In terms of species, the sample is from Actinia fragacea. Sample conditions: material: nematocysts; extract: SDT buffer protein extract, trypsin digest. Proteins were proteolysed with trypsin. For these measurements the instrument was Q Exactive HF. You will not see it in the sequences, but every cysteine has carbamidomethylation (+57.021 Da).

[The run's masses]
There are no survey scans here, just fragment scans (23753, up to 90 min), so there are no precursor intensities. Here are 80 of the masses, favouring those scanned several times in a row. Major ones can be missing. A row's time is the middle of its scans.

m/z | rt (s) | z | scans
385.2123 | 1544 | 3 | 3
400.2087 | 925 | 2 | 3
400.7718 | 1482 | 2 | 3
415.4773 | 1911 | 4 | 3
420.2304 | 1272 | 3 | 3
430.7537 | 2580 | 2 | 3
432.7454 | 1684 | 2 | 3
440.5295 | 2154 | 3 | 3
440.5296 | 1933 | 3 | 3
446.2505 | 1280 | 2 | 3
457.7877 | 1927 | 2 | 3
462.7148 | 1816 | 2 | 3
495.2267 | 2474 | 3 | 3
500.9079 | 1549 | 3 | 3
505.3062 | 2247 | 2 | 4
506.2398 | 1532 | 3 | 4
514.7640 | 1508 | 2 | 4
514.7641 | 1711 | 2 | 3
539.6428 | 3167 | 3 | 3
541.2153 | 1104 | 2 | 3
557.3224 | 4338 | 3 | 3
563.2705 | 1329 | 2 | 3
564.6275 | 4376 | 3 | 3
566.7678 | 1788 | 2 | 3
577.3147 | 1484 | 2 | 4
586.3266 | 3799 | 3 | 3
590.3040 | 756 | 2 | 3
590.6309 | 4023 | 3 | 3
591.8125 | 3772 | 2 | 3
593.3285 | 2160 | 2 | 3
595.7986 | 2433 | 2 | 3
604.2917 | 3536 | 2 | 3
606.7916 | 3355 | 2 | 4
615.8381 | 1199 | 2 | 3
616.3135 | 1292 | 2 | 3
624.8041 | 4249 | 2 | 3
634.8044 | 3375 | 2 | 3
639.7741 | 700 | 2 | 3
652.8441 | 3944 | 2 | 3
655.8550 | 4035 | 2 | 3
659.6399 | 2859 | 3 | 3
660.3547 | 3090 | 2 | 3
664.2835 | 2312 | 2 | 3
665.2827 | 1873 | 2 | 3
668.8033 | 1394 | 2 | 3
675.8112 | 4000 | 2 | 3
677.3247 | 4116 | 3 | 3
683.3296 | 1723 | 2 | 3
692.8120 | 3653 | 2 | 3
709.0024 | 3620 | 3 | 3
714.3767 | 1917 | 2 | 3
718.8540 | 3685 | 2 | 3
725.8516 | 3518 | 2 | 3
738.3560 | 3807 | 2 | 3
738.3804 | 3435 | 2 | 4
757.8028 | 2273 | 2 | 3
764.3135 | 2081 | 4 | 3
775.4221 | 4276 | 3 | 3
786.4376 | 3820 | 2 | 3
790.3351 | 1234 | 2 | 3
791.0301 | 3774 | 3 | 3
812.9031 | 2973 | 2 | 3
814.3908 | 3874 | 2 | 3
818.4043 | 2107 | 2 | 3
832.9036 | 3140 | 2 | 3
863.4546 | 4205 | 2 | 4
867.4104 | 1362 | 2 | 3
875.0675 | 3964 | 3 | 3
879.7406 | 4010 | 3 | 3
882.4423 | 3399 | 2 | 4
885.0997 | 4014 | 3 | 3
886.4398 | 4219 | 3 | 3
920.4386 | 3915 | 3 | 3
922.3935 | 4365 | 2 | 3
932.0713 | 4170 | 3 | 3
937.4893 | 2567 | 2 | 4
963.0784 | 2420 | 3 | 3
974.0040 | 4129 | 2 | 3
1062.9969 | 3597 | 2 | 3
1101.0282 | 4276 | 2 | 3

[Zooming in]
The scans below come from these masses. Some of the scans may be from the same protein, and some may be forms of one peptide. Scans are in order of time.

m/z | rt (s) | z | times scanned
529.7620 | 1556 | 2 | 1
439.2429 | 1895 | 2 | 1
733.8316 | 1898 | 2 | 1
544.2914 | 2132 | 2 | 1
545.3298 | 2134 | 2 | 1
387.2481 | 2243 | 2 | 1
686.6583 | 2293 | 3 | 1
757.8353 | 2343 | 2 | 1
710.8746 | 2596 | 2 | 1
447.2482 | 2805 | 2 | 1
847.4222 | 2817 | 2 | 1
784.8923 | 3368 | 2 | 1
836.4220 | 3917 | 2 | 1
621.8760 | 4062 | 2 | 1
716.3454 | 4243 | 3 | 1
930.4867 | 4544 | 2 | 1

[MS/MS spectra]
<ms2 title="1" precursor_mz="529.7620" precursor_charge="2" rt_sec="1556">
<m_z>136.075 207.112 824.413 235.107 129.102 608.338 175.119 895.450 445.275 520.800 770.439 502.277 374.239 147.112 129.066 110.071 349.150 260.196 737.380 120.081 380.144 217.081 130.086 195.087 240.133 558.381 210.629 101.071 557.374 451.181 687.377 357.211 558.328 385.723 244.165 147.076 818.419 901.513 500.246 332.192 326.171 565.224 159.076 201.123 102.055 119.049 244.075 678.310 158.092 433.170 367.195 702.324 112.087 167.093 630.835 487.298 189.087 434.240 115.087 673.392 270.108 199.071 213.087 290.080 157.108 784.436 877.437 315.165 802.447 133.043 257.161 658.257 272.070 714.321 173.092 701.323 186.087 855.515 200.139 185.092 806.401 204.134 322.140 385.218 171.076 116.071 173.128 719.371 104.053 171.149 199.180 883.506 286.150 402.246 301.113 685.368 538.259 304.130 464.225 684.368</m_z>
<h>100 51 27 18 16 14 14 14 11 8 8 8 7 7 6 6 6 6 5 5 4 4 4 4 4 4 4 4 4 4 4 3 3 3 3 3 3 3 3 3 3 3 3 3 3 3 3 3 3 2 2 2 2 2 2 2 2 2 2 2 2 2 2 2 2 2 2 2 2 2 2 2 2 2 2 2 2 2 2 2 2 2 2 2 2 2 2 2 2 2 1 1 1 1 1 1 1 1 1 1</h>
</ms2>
Proposed peptide: YASEYANLK (0.99)
Peaks accounted for:
147.112	y1
260.196	y2
374.239	y3
445.275	y4
608.338	y5
737.380	y6
824.413	y7
895.450	y8
235.107	b2
322.140	b3
451.181	b4
129.102	y1-18
130.086	y1-17
357.211	y3-17
719.371	y6-18
806.401	y7-18
877.437	y8-18
304.130	b3-18
433.170	b4-18
207.112	a2
158.092	int AN-28
159.076	int AS
186.087	int AN
189.087	int SE-28
199.071	int SE-18
217.081	int SE
349.150	int YAN
380.144	int SEY
102.055	immonium E
136.075	immonium Y

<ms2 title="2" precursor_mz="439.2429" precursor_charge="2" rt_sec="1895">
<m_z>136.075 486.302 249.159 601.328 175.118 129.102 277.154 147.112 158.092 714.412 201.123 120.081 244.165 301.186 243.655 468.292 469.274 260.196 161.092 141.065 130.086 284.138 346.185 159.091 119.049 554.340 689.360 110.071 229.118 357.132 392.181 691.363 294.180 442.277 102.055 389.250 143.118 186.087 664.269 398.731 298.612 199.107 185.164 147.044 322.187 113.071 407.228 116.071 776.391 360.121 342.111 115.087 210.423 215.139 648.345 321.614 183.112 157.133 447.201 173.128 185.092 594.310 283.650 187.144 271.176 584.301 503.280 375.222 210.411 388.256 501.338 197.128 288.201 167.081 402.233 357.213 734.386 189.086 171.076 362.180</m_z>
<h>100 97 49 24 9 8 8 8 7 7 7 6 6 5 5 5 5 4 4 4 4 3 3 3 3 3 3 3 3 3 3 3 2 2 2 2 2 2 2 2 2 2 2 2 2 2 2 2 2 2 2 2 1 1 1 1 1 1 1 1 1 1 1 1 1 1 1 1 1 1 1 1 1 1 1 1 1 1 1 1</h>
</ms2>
Proposed peptide: YLDPTIR (0.50) / YLDPTLR (0.50)
These differ only by I and L, which have the same mass.
Fragments explained for the first candidate:
175.118	y1
288.201	y2
389.250	y3
486.302	y4
243.655	y4^2+
601.328	y5
714.412	y6
277.154	b2
392.181	b3
158.092	y1-17
271.176	y2-17
468.292	y4-18
469.274	y4-17
584.301	y5-17
249.159	a2
187.144	int TI-28
197.128	int TI-18
199.107	int PT
201.123	int LD-28
215.139	int TI
229.118	int LD
136.075	immonium Y

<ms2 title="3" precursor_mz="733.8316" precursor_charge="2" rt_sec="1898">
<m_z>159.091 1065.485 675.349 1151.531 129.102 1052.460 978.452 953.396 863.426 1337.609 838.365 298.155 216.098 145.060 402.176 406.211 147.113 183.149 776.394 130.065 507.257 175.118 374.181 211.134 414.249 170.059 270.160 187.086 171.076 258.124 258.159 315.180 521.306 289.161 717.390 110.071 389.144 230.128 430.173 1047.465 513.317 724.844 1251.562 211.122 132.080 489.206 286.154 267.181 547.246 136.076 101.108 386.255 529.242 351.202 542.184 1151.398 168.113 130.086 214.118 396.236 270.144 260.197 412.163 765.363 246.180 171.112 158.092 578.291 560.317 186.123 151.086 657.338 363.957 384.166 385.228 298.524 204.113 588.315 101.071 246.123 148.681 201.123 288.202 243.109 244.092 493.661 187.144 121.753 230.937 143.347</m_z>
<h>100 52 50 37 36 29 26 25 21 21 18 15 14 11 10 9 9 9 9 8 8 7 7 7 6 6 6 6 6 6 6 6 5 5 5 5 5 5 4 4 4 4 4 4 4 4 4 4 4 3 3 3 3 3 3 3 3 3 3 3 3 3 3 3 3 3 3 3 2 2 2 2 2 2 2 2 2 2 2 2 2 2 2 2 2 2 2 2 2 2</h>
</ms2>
Proposed peptide: SGAWSN(deam)STPATCVK (0.99)
Peaks accounted for:
147.113	y1
246.180	y2
406.211	y3
507.257	y4
578.291	y5
675.349	y6
776.394	y7
863.426	y8
978.452	y9
1065.485	y10
1251.562	y11
145.060	b2
216.098	b3
402.176	b4
489.206	b5
129.102	y1-18
130.086	y1-17
657.338	y6-18
1047.465	y10-18
384.166	b4-18
374.181	a4
230.128	int AW-28
258.124	int AW
270.144	int TPA
389.144	int WSN(deam)
430.173	int PATC
529.242	int PATCV
101.108	immonium K
159.091	immonium W

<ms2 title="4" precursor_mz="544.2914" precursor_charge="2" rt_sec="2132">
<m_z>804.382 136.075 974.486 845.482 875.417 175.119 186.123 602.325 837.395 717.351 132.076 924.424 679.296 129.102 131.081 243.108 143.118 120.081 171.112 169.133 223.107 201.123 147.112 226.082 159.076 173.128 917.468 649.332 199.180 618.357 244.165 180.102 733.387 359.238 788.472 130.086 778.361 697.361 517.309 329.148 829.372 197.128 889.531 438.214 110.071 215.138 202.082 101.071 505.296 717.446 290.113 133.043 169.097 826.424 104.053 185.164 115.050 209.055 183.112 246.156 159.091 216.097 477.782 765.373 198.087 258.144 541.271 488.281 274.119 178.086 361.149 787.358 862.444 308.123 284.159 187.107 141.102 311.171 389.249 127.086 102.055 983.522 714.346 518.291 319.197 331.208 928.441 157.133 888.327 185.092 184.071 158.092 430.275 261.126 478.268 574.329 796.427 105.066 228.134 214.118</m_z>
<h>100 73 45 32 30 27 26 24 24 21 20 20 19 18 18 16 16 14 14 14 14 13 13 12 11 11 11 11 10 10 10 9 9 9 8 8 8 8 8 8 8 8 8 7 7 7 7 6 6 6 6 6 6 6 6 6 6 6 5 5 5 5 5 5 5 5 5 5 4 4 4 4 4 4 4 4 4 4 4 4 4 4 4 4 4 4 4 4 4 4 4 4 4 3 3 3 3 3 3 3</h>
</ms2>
Proposed peptide: LGISDNEIAR (0.99)
Peaks accounted for:
175.119	y1
246.156	y2
359.238	y3
488.281	y4
602.325	y5
717.351	y6
804.382	y7
917.468	y8
974.486	y9
171.112	b2
158.092	y1-17
787.358	y7-17
143.118	a2
258.144	int GIS
102.055	immonium E

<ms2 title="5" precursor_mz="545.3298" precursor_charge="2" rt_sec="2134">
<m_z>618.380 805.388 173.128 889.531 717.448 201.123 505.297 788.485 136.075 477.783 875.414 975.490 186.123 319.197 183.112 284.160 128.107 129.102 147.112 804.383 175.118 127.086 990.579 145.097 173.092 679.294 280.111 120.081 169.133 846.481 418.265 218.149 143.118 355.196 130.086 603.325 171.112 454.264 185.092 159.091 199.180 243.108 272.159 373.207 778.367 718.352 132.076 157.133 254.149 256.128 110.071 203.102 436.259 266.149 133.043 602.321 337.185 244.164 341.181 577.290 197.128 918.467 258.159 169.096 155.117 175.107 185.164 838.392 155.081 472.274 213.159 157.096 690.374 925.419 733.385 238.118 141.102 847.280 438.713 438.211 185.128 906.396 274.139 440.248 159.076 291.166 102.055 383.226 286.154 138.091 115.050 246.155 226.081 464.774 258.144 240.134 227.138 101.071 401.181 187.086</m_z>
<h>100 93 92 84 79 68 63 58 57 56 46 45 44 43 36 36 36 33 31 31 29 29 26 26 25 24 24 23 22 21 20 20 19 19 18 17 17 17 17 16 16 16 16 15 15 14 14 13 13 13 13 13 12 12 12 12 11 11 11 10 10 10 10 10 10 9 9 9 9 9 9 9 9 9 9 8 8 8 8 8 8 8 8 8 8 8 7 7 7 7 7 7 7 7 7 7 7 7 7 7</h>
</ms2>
Proposed peptide: VTTAVLSVTAK (0.99)
Peaks accounted for:
147.112	y1
218.149	y2
319.197	y3
418.265	y4
505.297	y5
618.380	y6
717.448	y7
788.485	y8
889.531	y9
990.579	y10
201.123	b2
373.207	b4
472.274	b5
129.102	y1-18
130.086	y1-17
183.112	b2-18
284.160	b3-18
355.196	b4-18
454.264	b5-18
173.128	a2
254.149	int TAV-18
256.128	int TTA-18
272.159	int TAV
274.139	int TTA

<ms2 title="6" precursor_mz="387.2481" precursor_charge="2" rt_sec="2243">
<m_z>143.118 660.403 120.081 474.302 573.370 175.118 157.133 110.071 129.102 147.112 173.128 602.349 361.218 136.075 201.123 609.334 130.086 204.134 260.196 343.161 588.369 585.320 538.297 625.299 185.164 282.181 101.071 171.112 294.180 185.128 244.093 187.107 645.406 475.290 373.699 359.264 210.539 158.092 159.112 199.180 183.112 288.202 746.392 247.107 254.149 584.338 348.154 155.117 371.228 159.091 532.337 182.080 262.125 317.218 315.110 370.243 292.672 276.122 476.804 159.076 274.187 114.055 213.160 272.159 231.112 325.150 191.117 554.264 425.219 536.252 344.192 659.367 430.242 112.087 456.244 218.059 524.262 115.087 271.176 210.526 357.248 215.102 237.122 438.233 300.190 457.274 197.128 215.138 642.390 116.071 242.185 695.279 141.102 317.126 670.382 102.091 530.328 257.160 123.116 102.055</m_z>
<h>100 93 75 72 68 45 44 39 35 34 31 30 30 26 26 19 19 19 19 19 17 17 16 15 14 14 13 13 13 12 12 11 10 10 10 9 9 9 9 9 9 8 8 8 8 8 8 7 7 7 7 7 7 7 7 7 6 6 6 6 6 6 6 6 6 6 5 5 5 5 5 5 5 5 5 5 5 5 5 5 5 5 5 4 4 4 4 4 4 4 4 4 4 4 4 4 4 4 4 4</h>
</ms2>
Proposed peptide: LSVLSVR (0.99)
Peaks accounted for:
175.118	y1
274.187	y2
361.218	y3
474.302	y4
573.370	y5
660.403	y6
201.123	b2
300.190	b3
158.092	y1-17
257.160	y2-17
344.192	y3-17
457.274	y4-17
642.390	y6-18
183.112	b2-18
282.181	b3-18
173.128	a2
112.087	immonium R-17

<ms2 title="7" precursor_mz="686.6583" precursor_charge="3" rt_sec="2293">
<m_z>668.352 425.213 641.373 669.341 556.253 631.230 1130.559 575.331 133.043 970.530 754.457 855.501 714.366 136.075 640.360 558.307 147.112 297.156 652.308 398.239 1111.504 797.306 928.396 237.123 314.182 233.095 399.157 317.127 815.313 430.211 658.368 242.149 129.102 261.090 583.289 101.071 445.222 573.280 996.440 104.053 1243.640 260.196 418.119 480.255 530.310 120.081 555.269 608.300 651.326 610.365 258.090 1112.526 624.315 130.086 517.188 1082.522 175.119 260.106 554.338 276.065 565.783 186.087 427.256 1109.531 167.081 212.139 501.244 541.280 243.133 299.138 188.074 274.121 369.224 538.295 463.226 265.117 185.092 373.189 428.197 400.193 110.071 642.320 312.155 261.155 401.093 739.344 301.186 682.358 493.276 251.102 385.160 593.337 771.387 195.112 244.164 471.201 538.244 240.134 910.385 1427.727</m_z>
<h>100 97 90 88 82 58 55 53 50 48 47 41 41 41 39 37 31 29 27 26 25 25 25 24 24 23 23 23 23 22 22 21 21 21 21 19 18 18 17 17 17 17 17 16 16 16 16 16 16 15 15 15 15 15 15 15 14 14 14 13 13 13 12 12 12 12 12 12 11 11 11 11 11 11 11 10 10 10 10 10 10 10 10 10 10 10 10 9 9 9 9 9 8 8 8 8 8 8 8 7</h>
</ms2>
Proposed peptide: CPCVNPSLCDTISRPPGK (0.98)
Peaks accounted for:
147.112	y1
301.186	y3
398.239	y4
554.338	y5
641.373	y6
754.457	y7
855.501	y8
970.530	y9
1130.559	y10
565.783	y10^2+
1243.640	y11
1427.727	y13
714.366	y13^2+
771.387	y14^2+
258.090	b2
418.119	b3
517.188	b4
631.230	b5
815.313	b7
928.396	b8
129.102	y1-18
130.086	y1-17
797.306	b7-18
910.385	b8-18
133.043	a1
471.201	int PCVN

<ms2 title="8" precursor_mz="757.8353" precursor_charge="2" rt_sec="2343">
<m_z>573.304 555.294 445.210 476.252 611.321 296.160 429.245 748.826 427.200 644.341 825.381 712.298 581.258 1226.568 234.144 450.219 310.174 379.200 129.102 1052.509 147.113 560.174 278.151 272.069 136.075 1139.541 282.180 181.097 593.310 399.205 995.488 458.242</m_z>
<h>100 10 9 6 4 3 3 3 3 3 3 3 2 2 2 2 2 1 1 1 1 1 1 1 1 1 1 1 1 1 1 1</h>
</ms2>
Proposed peptide: QCSSGGIIMMTDSK (0.90)
Peaks accounted for:
147.113	y1
234.144	y2
450.219	y4
581.258	y5
712.298	y6
825.381	y7
995.488	y9
1052.509	y10
1139.541	y11
1226.568	y12
129.102	y1-18
272.069	b2-17
560.174	b6-17
748.826	prec-18^2+

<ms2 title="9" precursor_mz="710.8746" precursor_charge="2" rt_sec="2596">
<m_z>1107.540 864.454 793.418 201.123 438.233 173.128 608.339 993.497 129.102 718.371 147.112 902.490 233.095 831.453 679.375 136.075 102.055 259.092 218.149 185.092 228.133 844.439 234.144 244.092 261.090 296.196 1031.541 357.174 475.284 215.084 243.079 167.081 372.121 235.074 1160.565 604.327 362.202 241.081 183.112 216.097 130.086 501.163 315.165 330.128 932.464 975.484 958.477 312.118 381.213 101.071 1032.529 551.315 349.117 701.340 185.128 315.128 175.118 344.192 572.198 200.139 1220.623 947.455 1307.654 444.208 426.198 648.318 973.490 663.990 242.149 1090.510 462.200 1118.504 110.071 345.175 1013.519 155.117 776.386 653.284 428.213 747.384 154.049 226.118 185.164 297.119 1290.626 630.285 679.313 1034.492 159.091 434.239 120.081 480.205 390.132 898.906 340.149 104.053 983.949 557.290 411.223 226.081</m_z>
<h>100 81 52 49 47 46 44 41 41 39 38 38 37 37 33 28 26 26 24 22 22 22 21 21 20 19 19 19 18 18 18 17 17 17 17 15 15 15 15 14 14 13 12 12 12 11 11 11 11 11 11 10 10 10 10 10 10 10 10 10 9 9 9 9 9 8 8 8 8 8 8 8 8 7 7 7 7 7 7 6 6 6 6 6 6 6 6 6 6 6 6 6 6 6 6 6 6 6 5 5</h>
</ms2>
Proposed peptide: LSINEANAGIGYAK (0.99)
Peaks accounted for:
147.112	y1
218.149	y2
381.213	y3
438.233	y4
551.315	y5
608.339	y6
679.375	y7
793.418	y8
864.454	y9
993.497	y10
1107.540	y11
1220.623	y12
1307.654	y13
201.123	b2
557.290	b5
129.102	y1-18
130.086	y1-17
200.139	y2-18
776.386	y8-17
975.484	y10-18
1090.510	y11-17
1290.626	y13-17
183.112	b2-18
296.196	b3-18
411.223	b4-17
173.128	a2
216.097	int NE-28
226.081	int NE-18
228.133	int IN
242.149	int AGI
244.092	int NE
297.119	int NEA-18
315.128	int NEA
315.165	int SIN
357.174	int INE
428.213	int INEA
444.208	int SINE
102.055	immonium E
136.075	immonium Y
Probably mixed in: EMEEALNELQSK [z=2] - y2 234.144, b2 261.090, y3 362.202, b3 390.132, y4 475.284, y5 604.327, y6 718.371, y7 831.453, y8 902.490

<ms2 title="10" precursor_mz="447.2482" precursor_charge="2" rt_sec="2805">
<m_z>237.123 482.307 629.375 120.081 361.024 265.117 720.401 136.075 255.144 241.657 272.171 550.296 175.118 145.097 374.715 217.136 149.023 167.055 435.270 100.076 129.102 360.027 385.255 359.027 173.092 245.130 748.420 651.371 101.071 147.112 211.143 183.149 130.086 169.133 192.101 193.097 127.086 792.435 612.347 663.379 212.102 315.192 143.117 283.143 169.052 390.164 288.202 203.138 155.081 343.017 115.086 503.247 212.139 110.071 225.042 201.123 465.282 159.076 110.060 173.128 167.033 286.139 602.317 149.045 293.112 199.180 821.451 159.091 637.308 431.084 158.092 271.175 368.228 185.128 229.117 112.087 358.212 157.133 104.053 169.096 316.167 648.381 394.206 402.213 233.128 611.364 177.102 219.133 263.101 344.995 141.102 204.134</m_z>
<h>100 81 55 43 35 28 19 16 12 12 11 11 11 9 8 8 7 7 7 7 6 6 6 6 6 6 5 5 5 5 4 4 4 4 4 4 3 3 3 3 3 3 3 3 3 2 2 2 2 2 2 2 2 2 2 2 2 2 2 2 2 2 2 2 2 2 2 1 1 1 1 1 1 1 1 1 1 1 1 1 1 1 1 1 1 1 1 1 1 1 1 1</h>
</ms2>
Proposed peptide: TYFPLPR (0.99)
Peaks accounted for:
175.118	y1
272.171	y2
385.255	y3
482.307	y4
241.657	y4^2+
629.375	y5
315.192	y5^2+
792.435	y6
265.117	b2
158.092	y1-17
255.144	y2-17
368.228	y3-17
465.282	y4-17
612.347	y5-17
237.123	a2
183.149	int PL-28
211.143	int PL
245.130	int FP
358.212	int FPL
112.087	immonium R-17
120.081	immonium F
136.075	immonium Y

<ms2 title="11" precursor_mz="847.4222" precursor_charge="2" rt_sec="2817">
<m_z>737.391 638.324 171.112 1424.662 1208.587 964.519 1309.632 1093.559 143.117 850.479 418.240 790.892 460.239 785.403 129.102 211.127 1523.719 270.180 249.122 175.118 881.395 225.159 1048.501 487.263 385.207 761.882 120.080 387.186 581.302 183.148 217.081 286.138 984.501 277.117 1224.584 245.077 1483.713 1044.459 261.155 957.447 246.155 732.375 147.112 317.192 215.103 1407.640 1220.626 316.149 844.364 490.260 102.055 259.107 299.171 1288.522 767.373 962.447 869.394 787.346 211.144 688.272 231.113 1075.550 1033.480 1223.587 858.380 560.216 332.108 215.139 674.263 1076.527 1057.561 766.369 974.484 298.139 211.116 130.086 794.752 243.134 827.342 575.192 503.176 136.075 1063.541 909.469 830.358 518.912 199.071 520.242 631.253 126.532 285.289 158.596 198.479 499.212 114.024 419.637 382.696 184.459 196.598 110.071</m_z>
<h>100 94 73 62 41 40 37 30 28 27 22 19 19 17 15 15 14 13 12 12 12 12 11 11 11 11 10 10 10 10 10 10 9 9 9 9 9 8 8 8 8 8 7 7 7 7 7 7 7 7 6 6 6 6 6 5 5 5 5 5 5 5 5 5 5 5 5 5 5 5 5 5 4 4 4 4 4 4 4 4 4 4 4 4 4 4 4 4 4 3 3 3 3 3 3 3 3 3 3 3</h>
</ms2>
Proposed peptide: no peptide assigned

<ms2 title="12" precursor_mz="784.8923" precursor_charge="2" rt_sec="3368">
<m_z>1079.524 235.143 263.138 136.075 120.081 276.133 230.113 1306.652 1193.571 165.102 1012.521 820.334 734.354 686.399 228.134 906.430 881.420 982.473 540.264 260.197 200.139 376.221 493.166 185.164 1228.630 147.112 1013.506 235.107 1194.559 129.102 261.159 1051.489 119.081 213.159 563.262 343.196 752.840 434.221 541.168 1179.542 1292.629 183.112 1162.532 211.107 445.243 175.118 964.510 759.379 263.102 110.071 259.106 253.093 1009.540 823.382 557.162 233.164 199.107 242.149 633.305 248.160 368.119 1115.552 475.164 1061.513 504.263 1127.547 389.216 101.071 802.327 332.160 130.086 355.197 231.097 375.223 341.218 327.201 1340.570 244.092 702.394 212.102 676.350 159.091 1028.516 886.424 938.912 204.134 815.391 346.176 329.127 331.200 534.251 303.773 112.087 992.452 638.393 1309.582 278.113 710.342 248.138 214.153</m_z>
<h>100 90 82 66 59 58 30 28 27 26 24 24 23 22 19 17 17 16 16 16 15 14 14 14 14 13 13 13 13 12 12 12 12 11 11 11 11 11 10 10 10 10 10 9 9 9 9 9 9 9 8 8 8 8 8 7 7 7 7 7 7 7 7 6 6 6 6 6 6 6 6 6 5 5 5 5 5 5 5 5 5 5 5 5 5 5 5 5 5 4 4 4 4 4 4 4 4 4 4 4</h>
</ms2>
Proposed peptide: YVLNPTFTEEDIK (0.99)
Peaks accounted for:
147.112	y1
260.197	y2
375.223	y3
504.263	y4
633.305	y5
734.354	y6
881.420	y7
982.473	y8
1079.524	y9
540.264	y9^2+
1193.571	y10
1306.652	y11
263.138	b2
376.221	b3
1194.559	b10
1309.582	b11
129.102	y1-18
130.086	y1-17
1061.513	y9-18
235.143	a2
185.164	int VL-28
199.107	int PT
200.139	int LN-28
212.102	int NP
213.159	int VL
228.134	int LN
231.097	int TE
327.201	int VLN
346.176	int PTF
475.164	int TEED
120.081	immonium F
136.075	immonium Y

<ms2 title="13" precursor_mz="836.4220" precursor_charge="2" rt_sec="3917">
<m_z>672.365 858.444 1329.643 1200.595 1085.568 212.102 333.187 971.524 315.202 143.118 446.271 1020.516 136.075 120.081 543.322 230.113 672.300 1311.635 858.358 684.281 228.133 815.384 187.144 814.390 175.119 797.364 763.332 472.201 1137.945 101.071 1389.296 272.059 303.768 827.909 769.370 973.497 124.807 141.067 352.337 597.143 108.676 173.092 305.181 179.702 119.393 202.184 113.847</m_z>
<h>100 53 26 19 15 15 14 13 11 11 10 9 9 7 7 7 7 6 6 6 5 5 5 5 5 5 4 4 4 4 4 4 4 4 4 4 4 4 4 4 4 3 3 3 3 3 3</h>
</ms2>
Proposed peptide: no confident match

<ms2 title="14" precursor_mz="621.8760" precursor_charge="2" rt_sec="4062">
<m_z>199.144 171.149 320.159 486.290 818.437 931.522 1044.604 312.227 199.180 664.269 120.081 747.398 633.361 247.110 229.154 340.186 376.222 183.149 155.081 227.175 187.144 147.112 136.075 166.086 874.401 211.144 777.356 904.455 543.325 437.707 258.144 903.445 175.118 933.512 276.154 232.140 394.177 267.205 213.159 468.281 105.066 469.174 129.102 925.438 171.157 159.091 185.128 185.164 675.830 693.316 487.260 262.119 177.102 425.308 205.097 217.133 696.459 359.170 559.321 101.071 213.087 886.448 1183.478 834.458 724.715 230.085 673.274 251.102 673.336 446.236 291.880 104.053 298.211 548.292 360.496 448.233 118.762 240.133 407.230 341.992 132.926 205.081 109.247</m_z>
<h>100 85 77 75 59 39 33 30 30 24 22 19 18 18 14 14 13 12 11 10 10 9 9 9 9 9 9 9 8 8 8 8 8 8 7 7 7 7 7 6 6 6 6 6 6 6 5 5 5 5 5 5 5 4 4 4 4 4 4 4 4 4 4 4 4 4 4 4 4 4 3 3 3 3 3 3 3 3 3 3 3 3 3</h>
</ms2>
Proposed peptide: VVLLANFPLEK (0.99)
Peaks accounted for:
147.112	y1
276.154	y2
486.290	y4
633.361	y5
747.398	y6
818.437	y7
931.522	y8
1044.604	y9
199.144	b2
312.227	b3
425.308	b4
129.102	y1-18
258.144	y2-18
468.281	y4-18
171.149	a2
183.149	int PL-28
185.128	int LA
185.164	int VL-28
199.180	int LL-28
211.144	int PL
213.159	int VL
227.175	int LL
262.119	int NF
298.211	int LLA
340.186	int PLE
359.170	int NFP
446.236	int LANF
120.081	immonium F

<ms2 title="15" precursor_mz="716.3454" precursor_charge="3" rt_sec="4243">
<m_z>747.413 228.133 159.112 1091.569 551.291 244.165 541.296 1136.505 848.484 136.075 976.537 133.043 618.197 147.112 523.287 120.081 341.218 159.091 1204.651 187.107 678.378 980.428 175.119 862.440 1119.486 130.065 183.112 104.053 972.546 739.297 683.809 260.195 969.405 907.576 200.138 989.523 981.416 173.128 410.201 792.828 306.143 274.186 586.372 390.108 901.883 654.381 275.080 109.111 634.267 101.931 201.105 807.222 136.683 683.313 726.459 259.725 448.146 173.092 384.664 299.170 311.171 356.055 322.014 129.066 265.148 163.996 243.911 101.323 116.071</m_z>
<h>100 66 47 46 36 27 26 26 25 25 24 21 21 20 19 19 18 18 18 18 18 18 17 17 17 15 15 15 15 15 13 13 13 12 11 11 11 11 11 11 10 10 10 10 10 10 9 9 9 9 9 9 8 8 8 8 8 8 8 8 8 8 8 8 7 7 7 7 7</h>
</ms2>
Proposed peptide: EAINLIEPMCNDPVNYVR (0.90)
Peaks accounted for:
175.119	y1
274.186	y2
551.291	y4
747.413	y6
862.440	y7
1136.505	y9
541.296	b5
654.381	b6
1119.486	y9-17
410.201	b4-18
523.287	b5-18
173.092	a2
299.170	int AIN
311.171	int PVN
341.218	int INL
390.108	int CND
618.197	int PMCND
104.053	immonium M
133.043	immonium C(cam)
136.075	immonium Y

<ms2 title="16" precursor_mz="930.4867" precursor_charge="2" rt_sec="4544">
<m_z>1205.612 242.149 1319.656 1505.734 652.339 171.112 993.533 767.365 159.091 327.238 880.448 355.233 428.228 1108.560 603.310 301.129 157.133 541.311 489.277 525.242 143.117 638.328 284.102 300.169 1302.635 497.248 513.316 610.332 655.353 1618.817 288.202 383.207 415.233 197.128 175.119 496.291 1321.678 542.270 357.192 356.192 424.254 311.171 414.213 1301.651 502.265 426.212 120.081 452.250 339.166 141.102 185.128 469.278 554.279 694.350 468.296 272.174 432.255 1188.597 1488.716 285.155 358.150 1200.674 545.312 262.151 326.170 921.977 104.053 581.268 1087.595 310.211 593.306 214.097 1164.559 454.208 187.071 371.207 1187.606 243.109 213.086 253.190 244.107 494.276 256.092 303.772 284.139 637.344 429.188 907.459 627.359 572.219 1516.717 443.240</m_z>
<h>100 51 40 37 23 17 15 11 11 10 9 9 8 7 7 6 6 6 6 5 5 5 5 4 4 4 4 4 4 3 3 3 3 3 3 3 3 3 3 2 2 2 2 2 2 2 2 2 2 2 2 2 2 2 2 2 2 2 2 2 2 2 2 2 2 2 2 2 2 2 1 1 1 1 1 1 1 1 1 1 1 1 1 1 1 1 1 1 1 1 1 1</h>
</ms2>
Proposed peptide: GIAIWNPDLLDYGGLSR (0.99)
Peaks accounted for:
175.119	y1
262.151	y2
432.255	y4
489.277	y5
652.339	y6
767.365	y7
880.448	y8
993.533	y9
1108.560	y10
1205.612	y11
603.310	y11^2+
1319.656	y12
1505.734	y13
1618.817	y14
171.112	b2
242.149	b3
355.233	b4
541.311	b5
655.353	b6
415.233	y4-17
1187.606	y11-18
1301.651	y12-18
1302.635	y12-17
1488.716	y13-17
637.344	b6-18
638.328	b6-17
143.117	a2
327.238	a4
513.316	a5
627.359	a6
921.977	prec-17^2+
157.133	int IA-28
185.128	int IA
213.086	int PD
272.174	int IW-28
300.169	int IW
301.129	int WN
326.170	int PDL
371.207	int AIW
414.213	int IWN
554.279	int PDLLD
159.091	immonium W

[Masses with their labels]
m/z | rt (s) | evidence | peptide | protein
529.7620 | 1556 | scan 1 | YASEYANLK | Di-N-acetylchitobiase (A0A6P8HN95)
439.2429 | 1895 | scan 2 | YLDPTIR (I or L uncertain) | Uncharacterized protein LOC116304709 (A0A6P8ITK5)
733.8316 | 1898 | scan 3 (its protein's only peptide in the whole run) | SGAWSN(deam)STPATCVK | Sushi, von Willebrand factor type A, EGF and pentraxin domain-containing protein 1-like (A0A6P8HJ87) (rests on one peptide)
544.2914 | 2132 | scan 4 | LGISDNEIAR | Protein scribble homolog (A0A6P8HJ82)
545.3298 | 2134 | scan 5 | VTTAVLSVTAK | 26S proteasome non-ATPase regulatory subunit 1 (A0A6P8I2Z3)
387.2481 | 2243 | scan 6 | LSVLSVR | Protein scribble homolog (A0A6P8HJ82)
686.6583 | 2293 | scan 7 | CPCVNPSLCDTISRPPGK | Di-N-acetylchitobiase (A0A6P8HN95)
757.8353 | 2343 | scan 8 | QCSSGGIIMMTDSK | 26S proteasome non-ATPase regulatory subunit 1 (A0A6P8I2Z3)
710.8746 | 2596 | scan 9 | LSINEANAGIGYAK | Uncharacterized protein LOC116304709 (A0A6P8ITK5)
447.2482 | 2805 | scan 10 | TYFPLPR | Uncharacterized protein LOC116304709 (A0A6P8ITK5)
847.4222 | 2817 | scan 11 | not assigned | -
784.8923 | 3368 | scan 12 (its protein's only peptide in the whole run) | YVLNPTFTEEDIK | Ubiquitin carboxyl-terminal hydrolase 39 (A0A6P8I057) (rests on one peptide)
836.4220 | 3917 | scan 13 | not assigned | -
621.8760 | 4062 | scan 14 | VVLLANFPLEK | Di-N-acetylchitobiase (A0A6P8HN95)
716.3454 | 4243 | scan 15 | EAINLIEPMCNDPVNYVR | 26S proteasome non-ATPase regulatory subunit 1 (A0A6P8I2Z3)
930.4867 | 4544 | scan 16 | GIAIWNPDLLDYGGLSR | Di-N-acetylchitobiase (A0A6P8HN95)

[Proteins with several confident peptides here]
- Scans 1, 7, 14 and 16: 4 peptides of Di-N-acetylchitobiase (LOC116293825, A0A6P8HN95, Actinia tenebrosa). These scans cover residues 23-40, 84-94 and 327-352 of its 379 residues.
- Scans 2, 9 and 10: 3 peptides of Uncharacterized protein LOC116304709 (LOC116304709, A0A6P8ITK5, Actinia tenebrosa). These scans cover residues 39-45, 73-86 and 162-168 of its 797 residues.
- Scans 4 and 6: 2 peptides of Protein scribble homolog (LOC116293185, A0A6P8HJ82, Actinia tenebrosa). These scans cover residues 64-73 and 337-343 of its 1408 residues.
- Scans 5, 8 and 15: 3 peptides of 26S proteasome non-ATPase regulatory subunit 1 (LOC116295565, A0A6P8I2Z3, Actinia tenebrosa). These scans cover residues 680-697, 841-851 and 972-985 of its 1023 residues.